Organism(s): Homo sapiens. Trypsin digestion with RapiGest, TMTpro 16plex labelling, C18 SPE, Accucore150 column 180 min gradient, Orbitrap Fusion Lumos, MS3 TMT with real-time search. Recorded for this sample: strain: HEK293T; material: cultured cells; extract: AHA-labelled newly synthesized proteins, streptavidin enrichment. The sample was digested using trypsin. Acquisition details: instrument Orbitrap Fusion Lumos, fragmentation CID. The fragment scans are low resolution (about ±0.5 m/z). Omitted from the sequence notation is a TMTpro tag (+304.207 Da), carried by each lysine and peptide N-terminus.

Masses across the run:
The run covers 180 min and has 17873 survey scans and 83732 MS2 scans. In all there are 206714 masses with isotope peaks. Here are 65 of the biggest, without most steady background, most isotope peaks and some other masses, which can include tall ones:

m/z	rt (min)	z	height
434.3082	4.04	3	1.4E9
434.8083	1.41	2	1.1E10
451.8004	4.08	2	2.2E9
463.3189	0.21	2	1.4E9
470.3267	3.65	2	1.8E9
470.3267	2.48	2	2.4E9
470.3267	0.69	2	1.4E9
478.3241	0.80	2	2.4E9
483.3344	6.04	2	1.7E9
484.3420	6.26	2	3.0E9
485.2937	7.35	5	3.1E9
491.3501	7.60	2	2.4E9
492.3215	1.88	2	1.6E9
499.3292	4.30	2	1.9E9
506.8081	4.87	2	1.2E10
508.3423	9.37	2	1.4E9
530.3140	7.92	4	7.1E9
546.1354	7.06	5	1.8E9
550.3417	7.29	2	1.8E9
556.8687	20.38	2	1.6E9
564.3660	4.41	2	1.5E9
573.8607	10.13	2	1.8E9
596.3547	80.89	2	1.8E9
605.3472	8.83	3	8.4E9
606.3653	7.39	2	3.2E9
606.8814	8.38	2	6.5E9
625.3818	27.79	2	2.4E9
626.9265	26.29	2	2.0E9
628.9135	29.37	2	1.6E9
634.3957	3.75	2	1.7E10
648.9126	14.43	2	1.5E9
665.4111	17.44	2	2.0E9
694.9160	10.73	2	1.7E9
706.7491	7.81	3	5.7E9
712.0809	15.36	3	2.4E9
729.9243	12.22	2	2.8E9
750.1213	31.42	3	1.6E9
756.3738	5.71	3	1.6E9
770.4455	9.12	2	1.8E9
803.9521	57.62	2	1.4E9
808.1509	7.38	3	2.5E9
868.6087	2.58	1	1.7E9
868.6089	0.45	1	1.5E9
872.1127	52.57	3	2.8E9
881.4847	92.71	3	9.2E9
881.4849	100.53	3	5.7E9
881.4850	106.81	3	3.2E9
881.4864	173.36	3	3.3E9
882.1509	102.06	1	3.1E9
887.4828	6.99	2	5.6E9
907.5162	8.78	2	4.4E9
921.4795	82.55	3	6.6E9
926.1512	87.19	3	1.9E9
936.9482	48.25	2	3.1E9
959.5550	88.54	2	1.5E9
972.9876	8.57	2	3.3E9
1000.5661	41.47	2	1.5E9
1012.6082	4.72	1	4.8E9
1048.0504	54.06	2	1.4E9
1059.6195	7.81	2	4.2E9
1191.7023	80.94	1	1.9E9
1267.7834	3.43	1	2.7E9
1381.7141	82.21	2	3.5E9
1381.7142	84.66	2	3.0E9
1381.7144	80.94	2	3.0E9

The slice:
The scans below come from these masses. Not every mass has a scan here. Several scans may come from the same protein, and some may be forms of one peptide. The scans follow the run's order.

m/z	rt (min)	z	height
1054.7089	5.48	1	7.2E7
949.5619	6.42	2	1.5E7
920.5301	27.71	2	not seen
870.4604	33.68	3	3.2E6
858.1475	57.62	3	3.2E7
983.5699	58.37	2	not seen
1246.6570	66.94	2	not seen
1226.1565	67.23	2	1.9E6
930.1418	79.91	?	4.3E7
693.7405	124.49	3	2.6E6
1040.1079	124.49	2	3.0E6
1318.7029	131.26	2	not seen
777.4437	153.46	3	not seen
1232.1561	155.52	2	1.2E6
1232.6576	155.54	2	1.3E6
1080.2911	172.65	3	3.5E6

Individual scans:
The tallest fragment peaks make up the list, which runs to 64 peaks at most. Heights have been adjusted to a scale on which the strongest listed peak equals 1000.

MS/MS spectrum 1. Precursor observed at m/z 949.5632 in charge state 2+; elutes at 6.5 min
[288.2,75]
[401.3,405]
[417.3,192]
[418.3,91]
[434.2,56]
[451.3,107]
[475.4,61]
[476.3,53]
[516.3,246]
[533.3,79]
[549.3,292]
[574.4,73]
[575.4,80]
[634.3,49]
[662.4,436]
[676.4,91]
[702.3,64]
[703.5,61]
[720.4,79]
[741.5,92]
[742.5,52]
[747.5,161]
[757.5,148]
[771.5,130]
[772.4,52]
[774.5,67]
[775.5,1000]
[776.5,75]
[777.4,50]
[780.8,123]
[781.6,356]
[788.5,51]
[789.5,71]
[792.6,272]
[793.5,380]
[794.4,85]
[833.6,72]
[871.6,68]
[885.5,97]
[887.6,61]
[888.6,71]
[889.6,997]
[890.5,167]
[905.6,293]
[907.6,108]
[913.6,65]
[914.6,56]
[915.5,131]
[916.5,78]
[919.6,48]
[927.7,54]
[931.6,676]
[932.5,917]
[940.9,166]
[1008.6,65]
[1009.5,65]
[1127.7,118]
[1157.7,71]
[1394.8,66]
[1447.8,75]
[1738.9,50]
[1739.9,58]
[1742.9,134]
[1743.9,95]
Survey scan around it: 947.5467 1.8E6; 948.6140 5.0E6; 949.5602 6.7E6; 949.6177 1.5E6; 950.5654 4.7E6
Fragment ions:
y1 451.3
y4 788.5
y7 1127.7
y10 1394.8
b5 771.5
b11 1447.8
y1-NH3 434.2
y3-NH3 634.3
a3 533.3
precursor-H2O^2 940.9
b5+i 772.4
Plausible peptides: {"AQGPLPNQHSLK": "90%"}
From: Angiomotin (AMOT, Q4VCS5)

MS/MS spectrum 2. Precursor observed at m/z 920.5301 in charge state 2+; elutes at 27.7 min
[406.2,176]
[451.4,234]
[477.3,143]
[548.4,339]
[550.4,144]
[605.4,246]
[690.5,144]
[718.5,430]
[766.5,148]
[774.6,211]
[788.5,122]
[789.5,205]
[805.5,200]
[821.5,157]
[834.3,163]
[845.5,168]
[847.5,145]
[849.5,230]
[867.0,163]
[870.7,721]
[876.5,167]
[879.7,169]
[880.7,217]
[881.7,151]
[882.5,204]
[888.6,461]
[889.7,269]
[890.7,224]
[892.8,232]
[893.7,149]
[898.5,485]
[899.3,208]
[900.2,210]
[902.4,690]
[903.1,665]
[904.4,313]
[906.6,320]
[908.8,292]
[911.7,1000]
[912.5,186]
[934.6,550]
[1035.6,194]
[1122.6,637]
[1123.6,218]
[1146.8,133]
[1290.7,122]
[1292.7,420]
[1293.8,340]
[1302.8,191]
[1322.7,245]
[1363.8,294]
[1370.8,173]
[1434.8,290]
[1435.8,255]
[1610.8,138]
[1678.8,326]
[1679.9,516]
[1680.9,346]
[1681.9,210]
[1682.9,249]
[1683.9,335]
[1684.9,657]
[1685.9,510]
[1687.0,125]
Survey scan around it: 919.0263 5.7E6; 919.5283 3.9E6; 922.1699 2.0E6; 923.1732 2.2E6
Fragment ions:
y8 766.5
y10 934.6
y11 1035.6
y12 1122.6
y14 1292.7
y15 1363.8
y16 1434.8
b1 406.2
b2 477.3
b3 548.4
b4 605.4
b5 718.5
b6 805.5
b7 906.6
b7-H2O 888.6
a5 690.5
a13 1370.8
precursor-H2O^2 911.7
b7-H2O+i 889.7
y12+i 1123.6
y14+i 1293.8
y16+i 1435.8
Plausible peptides: {"TAAGISTPAPVAGLGPR": "99%"}
From: Protein FAM8A1 (FAM8A1, Q9UBU6)

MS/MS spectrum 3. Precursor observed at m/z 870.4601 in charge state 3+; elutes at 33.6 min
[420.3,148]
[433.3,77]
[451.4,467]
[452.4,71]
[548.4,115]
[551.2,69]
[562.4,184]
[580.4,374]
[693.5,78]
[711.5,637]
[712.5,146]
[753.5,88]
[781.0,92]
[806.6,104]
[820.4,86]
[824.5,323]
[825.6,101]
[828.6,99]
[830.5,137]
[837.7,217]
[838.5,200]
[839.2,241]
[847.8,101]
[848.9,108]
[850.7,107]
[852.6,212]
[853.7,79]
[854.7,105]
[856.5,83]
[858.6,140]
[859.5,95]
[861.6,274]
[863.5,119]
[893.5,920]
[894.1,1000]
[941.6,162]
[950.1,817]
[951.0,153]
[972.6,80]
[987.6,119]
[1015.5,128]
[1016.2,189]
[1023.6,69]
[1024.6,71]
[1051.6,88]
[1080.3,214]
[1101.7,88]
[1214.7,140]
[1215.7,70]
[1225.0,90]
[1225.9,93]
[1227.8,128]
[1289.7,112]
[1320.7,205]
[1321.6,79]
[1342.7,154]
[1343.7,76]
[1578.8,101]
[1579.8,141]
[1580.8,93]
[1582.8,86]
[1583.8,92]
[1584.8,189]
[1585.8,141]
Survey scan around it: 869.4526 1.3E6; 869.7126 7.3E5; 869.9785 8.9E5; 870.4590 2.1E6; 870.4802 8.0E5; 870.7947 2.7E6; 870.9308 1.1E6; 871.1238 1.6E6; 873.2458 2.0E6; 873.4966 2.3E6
Fragment ions:
y1 451.4
y2 580.4
y3 711.5
y4 824.5
y6 1051.6
y15^2 1024.6
b1 433.3
b2 562.4
b6 972.6
b7 1101.7
b8 1214.7
b9 1342.7
b13^2 893.5
b14^2 950.1
b15^2 1015.5
y3-H2O 693.5
b16^2 or y16-H2O^2 1080.3
y1+i 452.4
y3+i 712.5
y4+i 825.6
b8+i 1215.7
b9+i 1343.7
Plausible peptides: {"QEPQGQEIQSENLIMEK": "99%"}
From: Angiomotin (AMOT, Q4VCS5)

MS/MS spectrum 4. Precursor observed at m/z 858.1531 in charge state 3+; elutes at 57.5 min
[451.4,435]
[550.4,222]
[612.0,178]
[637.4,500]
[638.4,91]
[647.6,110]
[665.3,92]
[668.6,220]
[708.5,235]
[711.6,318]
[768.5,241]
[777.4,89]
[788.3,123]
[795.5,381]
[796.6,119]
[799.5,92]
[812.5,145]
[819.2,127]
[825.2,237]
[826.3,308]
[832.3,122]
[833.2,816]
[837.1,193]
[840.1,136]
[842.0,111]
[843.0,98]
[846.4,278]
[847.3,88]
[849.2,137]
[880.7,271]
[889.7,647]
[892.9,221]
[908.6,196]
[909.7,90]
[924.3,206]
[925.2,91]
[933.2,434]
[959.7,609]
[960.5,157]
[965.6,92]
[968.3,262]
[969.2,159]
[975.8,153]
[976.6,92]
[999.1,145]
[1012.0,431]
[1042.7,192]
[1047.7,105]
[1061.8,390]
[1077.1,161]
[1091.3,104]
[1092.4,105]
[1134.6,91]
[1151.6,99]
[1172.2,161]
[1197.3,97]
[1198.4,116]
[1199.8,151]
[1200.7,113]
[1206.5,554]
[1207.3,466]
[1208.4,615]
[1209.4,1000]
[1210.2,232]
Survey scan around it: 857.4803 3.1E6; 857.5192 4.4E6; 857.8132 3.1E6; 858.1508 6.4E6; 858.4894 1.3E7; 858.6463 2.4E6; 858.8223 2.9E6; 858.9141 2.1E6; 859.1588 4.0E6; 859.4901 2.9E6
Fragment ions:
y1 451.4
y2 637.4
y3 708.5
y4 795.5
y5 908.6
y7 1151.6
y13^2 1077.1
b3 965.6
b5^2 612.0
b6^2 647.6
b7^2 711.6
b8^2 768.5
b9^2 833.2
b10^2 889.7
b11^2 933.2
b13^2 1061.8
b12-H2O^2 959.7
y2+i 638.4
y4+i 796.6
y5+i 909.7
Plausible peptides: {"DKLEQAQNELSAWK": "99%"}
From: Pre-mRNA-splicing regulator WTAP (WTAP, Q15007)

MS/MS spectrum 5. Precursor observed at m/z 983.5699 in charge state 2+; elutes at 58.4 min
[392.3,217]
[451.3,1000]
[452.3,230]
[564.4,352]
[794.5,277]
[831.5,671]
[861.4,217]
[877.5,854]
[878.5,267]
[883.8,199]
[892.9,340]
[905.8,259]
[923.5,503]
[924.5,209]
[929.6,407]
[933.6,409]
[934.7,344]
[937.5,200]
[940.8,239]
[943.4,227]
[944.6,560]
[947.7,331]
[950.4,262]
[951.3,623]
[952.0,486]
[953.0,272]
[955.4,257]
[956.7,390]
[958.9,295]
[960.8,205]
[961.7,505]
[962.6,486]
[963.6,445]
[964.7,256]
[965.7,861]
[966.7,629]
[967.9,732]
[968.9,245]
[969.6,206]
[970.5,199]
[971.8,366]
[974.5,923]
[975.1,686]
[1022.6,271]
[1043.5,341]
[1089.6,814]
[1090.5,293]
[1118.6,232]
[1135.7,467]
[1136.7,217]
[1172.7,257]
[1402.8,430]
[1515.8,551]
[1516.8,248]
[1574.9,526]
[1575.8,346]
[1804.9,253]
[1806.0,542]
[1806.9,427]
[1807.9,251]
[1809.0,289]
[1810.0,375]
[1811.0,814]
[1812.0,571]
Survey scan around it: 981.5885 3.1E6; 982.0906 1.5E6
Fragment ions:
y1 451.3
y2 564.4
y4 794.5
y5 923.5
y6 1022.6
y7 1135.7
y11 1574.9
b1 392.3
b5 831.5
b6 944.6
b7 1043.5
b8 1172.7
b10 1402.8
b11 1515.8
y7-NH3 1118.6
precursor-H2O^2 974.5
y1+i 452.3
y5+i 924.5
y7+i 1136.7
b11+i 1516.8
y11+i 1575.8
Plausible peptides: {"SPNLDLVETEIK": "99%"}
From: Rab3 GTPase-activating protein non-catalytic subunit (RAB3GAP2, Q9H2M9)

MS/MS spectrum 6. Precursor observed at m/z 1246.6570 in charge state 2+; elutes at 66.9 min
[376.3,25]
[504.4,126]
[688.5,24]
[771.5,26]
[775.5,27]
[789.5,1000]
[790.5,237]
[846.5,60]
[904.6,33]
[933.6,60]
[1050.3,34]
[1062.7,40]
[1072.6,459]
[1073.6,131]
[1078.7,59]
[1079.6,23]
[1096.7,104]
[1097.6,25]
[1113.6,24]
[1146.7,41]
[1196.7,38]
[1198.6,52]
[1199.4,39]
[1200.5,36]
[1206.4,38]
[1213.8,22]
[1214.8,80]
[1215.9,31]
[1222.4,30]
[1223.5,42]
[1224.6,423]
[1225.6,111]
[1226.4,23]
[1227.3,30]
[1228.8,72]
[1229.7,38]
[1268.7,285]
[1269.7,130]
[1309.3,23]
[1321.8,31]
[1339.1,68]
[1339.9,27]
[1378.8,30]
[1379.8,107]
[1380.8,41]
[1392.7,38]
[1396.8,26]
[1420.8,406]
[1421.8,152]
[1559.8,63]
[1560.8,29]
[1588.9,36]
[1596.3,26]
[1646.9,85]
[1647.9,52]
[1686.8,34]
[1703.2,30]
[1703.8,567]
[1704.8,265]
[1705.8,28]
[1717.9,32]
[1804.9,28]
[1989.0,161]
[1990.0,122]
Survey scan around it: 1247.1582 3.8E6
Fragment ions:
y7 789.5
y8 904.6
y10 1072.6
y12 1268.7
y13 1396.8
y14 1559.8
y15 1646.9
y16 1717.9
y17 1804.9
y19 1989.0
b1 376.3
b2 504.4
b4 688.5
b5 775.5
b6 846.5
b7 933.6
b8 1096.7
b9 1224.6
b10 1321.8
b11 1420.8
b13 1588.9
b14 1703.8
y13-H2O 1378.8
y13-NH3 1379.8
b8-H2O 1078.7
b14-NH3 1686.8
a9 1196.7
a11 1392.7
y7+i 790.5
y10+i 1073.6
b8+i 1097.6
b9+i 1225.6
y12+i 1269.7
y13-NH3+i 1380.8
b11+i 1421.8
y14+i 1560.8
y15+i 1647.9
b14+i 1704.8
y19+i 1990.0
Plausible peptides: {"AQPSSASYQPVPADPFAIVSR": "99%"}
From: Angiomotin (AMOT, Q4VCS5)

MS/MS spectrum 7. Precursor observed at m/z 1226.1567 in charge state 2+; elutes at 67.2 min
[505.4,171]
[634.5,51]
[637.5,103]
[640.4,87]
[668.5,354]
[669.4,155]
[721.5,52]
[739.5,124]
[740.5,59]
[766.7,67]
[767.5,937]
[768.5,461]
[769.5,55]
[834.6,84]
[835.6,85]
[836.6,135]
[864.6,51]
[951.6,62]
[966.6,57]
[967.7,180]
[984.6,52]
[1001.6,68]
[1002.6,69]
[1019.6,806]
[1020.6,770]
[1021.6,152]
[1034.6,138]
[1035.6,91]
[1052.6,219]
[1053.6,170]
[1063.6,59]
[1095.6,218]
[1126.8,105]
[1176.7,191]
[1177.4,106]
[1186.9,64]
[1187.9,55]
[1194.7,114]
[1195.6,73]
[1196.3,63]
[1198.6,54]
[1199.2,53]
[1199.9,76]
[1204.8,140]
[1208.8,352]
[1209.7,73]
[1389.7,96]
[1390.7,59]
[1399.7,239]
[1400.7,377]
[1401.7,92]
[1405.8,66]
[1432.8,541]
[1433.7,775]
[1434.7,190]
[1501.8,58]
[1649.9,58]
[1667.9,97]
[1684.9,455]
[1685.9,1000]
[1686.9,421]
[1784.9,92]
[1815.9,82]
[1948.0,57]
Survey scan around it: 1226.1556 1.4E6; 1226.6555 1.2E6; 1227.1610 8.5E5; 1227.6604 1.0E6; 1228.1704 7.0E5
Fragment ions:
y6 637.5
y10 1019.6
y14 1399.7
y17 1684.9
b2 505.4
b3 668.5
b4 767.5
b5 864.6
b6 951.6
b7 1052.6
b11 1432.8
y7-NH3 721.5
y10-H2O 1001.6
y10-NH3 1002.6
b7-H2O 1034.6
a3 640.4
a4 739.5
a5 836.6
a9 1208.8
a12 1501.8
b3+i 669.4
b4+i 768.5
b7-H2O+i 1035.6
b7+i 1053.6
Plausible peptides: {"AEYVPSTPSPVPPSTPLLSAH": "90%"}
From: Angiomotin (AMOT, Q4VCS5)

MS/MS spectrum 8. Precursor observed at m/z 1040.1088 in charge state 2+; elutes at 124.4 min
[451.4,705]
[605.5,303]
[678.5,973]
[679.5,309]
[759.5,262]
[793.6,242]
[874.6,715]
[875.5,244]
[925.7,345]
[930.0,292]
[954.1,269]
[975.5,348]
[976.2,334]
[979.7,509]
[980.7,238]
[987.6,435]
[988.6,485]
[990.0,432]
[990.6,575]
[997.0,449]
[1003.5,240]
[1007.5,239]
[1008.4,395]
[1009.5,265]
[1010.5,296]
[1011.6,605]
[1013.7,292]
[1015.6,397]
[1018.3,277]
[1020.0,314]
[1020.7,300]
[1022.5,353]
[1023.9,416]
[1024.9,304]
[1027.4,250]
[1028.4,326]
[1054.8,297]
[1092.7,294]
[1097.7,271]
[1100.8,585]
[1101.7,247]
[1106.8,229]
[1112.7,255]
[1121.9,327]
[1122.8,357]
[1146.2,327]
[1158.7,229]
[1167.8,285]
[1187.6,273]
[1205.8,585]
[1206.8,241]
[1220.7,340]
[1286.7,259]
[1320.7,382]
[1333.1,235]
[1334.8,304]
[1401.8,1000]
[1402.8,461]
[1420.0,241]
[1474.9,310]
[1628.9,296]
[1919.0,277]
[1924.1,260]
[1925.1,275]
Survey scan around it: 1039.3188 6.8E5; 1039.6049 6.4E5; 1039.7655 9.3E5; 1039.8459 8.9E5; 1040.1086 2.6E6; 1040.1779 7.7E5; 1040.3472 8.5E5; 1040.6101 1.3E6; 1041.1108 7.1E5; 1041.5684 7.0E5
Fragment ions:
y1 451.4
y4 678.5
y5 793.6
y6 979.7
y7 1092.7
y8 1205.8
y9 1320.7
y10 1420.0
b5 759.5
b6 874.6
b7 987.6
b8 1100.8
b9 1286.7
b10 1401.8
b13 1628.9
y4+i 679.5
b6+i 875.5
y6+i 980.7
b8+i 1101.7
y8+i 1206.8
b10+i 1402.8
Plausible peptides: {"QGGLVDLLWDGGLK": "99%"}
From: Glycerol-3-phosphate acyltransferase 4 (GPAT4, Q86UL3)

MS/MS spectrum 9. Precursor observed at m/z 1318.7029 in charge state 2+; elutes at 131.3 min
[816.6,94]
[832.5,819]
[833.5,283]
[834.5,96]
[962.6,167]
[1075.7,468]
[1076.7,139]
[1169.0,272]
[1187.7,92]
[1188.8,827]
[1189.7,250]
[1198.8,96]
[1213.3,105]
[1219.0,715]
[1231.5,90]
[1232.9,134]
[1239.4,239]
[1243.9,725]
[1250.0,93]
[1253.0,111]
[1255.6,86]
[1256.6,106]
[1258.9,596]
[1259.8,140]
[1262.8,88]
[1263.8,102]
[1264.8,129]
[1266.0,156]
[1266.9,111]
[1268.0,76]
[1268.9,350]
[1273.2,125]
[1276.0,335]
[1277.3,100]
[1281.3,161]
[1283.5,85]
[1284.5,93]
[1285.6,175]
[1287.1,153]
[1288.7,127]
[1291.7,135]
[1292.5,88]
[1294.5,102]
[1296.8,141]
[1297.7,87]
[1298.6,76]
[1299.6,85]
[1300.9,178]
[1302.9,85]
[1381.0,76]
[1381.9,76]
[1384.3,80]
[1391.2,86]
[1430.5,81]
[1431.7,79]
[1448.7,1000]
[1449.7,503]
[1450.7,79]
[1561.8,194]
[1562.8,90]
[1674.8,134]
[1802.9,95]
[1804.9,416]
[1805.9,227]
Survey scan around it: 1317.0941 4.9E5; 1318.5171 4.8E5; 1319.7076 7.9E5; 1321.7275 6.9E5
Fragment ions:
y7 832.5
y13 1448.7
y14 1561.8
y15 1674.8
y16 1802.9
b5 834.5
b6 962.6
b7 1075.7
b8 1188.8
b14 1804.9
y13-NH3 1431.7
b5-H2O 816.6
y7+i 833.5
b7+i 1076.7
b8+i 1189.7
y13+i 1449.7
y14+i 1562.8
b14+i 1805.9
Plausible peptides: {"DLTSIQLLPSGEMDPNFISVR": "90%"}
From: Rab3 GTPase-activating protein non-catalytic subunit (RAB3GAP2, Q9H2M9)

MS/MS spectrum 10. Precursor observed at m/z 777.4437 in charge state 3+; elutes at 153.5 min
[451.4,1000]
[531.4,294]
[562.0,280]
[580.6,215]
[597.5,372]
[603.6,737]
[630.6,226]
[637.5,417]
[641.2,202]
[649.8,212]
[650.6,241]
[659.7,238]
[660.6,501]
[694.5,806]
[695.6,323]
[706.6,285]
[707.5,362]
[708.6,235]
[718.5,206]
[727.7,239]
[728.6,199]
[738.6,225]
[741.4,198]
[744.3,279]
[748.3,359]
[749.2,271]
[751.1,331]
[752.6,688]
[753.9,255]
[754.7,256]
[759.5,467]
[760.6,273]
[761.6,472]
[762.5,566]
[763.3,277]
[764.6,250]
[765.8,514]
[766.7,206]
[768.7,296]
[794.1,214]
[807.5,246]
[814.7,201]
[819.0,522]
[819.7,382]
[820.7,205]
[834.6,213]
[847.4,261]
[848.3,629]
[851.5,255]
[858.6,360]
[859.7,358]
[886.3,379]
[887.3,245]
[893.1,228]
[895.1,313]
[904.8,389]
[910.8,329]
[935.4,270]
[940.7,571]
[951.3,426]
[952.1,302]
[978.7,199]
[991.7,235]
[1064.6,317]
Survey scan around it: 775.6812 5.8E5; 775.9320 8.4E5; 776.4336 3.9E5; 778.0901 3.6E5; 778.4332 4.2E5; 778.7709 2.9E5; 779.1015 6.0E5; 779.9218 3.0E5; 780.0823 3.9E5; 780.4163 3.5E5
Fragment ions:
y1 451.4
y2 637.5
y3 694.5
y4 807.5
b8^2 562.0
b9^2 597.5
b10^2 641.2
b12^2 762.5
b13^2 819.0
b15^2 940.7
y3+i 695.6
Plausible peptides: {"LTSALFNAASGWLGWK": "90%"}
From: Rab3 GTPase-activating protein non-catalytic subunit (RAB3GAP2, Q9H2M9)

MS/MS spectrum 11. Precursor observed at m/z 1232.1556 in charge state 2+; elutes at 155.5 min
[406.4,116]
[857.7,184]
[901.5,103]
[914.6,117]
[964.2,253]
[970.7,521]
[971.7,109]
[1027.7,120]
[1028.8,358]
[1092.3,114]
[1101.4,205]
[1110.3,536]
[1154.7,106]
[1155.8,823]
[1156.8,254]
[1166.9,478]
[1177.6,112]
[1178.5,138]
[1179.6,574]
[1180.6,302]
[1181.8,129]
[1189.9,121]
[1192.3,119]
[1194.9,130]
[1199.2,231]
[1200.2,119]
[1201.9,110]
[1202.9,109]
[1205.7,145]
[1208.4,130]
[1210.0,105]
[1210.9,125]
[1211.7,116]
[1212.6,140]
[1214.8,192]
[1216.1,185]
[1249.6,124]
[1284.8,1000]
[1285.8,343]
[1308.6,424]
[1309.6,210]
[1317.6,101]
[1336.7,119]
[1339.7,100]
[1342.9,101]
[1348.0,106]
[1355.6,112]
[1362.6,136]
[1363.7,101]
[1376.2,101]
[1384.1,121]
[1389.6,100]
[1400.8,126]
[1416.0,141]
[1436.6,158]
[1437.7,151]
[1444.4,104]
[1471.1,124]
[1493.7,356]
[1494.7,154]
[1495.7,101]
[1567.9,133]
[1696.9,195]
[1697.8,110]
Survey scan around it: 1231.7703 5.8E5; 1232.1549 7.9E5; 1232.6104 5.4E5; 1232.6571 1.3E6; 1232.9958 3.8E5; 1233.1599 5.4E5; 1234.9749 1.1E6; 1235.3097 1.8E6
Fragment ions:
y10 1179.6
y11 1308.6
y12 1436.6
y13 1493.7
b1 406.4
b5 857.7
b6 970.7
b7 1027.7
b8 1155.8
b9 1284.8
b12 1567.9
b13 1696.9
b6+i 971.7
b8+i 1156.8
y10+i 1180.6
b9+i 1285.8
y11+i 1309.6
y12+i 1437.7
y13+i 1494.7
b13+i 1697.8
Plausible peptides: {"TPIQILGQEPDAEMVEYLI": "90%"}
From: Angiomotin (AMOT, Q4VCS5)

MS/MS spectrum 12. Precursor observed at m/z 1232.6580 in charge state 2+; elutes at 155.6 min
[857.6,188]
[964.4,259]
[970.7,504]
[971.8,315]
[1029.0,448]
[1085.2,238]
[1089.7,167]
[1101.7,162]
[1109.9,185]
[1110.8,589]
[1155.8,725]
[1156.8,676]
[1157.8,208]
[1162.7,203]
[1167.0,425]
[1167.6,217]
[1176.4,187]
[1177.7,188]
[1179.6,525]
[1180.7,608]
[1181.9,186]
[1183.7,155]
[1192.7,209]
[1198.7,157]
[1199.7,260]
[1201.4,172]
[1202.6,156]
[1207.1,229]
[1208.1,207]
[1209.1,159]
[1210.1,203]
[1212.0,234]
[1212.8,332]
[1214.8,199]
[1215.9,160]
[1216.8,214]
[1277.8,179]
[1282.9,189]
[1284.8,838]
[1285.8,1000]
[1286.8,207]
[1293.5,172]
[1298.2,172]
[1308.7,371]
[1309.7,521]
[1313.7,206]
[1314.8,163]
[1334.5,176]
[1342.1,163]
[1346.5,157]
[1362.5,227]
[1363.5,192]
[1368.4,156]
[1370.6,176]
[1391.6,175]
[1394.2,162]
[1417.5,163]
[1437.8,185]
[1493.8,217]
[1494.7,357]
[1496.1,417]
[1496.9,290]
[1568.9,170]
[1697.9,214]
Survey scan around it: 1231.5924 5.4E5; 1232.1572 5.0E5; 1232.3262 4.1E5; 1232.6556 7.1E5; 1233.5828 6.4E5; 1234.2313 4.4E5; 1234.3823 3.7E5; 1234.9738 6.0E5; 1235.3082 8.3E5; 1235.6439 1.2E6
Against scan 11, this peptide measures about 1.00 Da heavier. Recurring here: scan 11's b5, b6, y10 and y11.
Fragment ions:
y10 1179.6
y11 1308.7
y12 1437.8
y13 1494.7
b5 857.6
b6 970.7
b9 1285.8
b12 1568.9
b13 1697.9
b6+i 971.8
b9+i 1286.8
Plausible peptides: {"TPIQILGQ(+0.98)EPDAEMVEYLI": "65%", "TPIQILGQEPDAEMVEYLI as its M+1 isotope": "5%"}
From: Angiomotin (AMOT, Q4VCS5), if the peptide is right

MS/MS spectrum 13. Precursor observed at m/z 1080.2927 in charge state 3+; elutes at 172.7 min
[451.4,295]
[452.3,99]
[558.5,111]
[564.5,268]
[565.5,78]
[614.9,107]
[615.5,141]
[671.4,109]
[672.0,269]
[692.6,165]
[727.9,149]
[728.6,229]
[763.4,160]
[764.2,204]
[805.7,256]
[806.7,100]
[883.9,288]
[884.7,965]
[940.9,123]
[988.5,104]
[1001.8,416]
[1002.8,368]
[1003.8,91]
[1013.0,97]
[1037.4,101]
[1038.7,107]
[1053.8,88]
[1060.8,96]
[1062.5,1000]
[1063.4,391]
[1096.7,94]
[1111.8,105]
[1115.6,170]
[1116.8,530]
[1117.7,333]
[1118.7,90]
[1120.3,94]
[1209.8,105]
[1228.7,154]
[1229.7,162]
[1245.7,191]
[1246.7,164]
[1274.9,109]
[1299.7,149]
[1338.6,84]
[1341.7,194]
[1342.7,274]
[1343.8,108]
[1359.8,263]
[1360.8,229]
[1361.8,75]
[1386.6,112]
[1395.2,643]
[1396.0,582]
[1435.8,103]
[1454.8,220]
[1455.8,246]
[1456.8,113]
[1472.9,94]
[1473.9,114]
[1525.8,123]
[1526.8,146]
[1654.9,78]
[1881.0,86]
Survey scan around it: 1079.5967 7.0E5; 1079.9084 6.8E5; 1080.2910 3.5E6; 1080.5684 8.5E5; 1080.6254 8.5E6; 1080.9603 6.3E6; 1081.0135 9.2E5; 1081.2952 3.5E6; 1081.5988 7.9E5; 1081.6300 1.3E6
Fragment ions:
y1 451.4
y2 564.5
y3 692.6
y4 805.7
y6 1001.8
y7 1116.8
y8 1245.7
y9 1359.8
y10 1472.9
b7 1115.6
b7^2 558.5
b8 1228.7
b9 1341.7
b10 1454.8
b11 1525.8
b11^2 763.4
b21^2 1338.6
b22^2 1395.2
y9-NH3 1342.7
y10-NH3 1455.8
b14^2 or y14-H2O^2 940.9
b16^2 or y16^2 1062.5
y2+i 565.5
y4+i 806.7
y7+i 1117.7
y8+i 1246.7
y9-NH3+i 1343.8
y9+i 1360.8
y10-NH3+i 1456.8
b11+i 1526.8
Plausible peptides: {"FYTENGVLLLAQLLNEDPVLQLK": "99%"}
From: Rab3 GTPase-activating protein non-catalytic subunit (RAB3GAP2, Q9H2M9)

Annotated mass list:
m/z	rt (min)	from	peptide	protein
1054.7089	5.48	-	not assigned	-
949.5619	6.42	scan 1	AQGPLPNQHSLK	AMOT
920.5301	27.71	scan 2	TAAGISTPAPVAGLGPR	FAM8A1
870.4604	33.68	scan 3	QEPQGQEIQSENLIMEK	AMOT
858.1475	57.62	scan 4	DKLEQAQNELSAWK	WTAP
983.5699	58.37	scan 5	SPNLDLVETEIK	RAB3GAP2
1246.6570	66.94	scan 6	AQPSSASYQPVPADPFAIVSR	AMOT
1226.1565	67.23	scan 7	AEYVPSTPSPVPPSTPLLSAH	AMOT
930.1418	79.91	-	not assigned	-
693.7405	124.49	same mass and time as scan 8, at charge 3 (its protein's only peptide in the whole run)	QGGLVDLLWDGGLK	GPAT4 (rests on one peptide)
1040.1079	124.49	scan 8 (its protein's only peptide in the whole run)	QGGLVDLLWDGGLK	GPAT4 (rests on one peptide)
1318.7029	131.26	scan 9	DLTSIQLLPSGEMDPNFISVR	RAB3GAP2
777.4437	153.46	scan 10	LTSALFNAASGWLGWK	RAB3GAP2
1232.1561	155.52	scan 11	TPIQILGQEPDAEMVEYLI	AMOT
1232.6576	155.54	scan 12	TPIQILGQ(+0.98)EPDAEMVEYLI (uncertain)	AMOT, if the peptide is right
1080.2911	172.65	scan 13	FYTENGVLLLAQLLNEDPVLQLK	RAB3GAP2

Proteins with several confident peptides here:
- Scans 1, 3, 6, 7 and 11: 5 peptides of Angiomotin (AMOT, Q4VCS5). These scans cover residues 78-94, 220-231, 413-433, 834-854 and 1066-1084 of its 1084 residues. Scan 12 may belong here too.
- Scans 5, 9, 10 and 13: 4 peptides of Rab3 GTPase-activating protein non-catalytic subunit (RAB3GAP2, Q9H2M9). These scans cover residues 167-189, 338-353, 568-579 and 1193-1213 of its 1393 residues.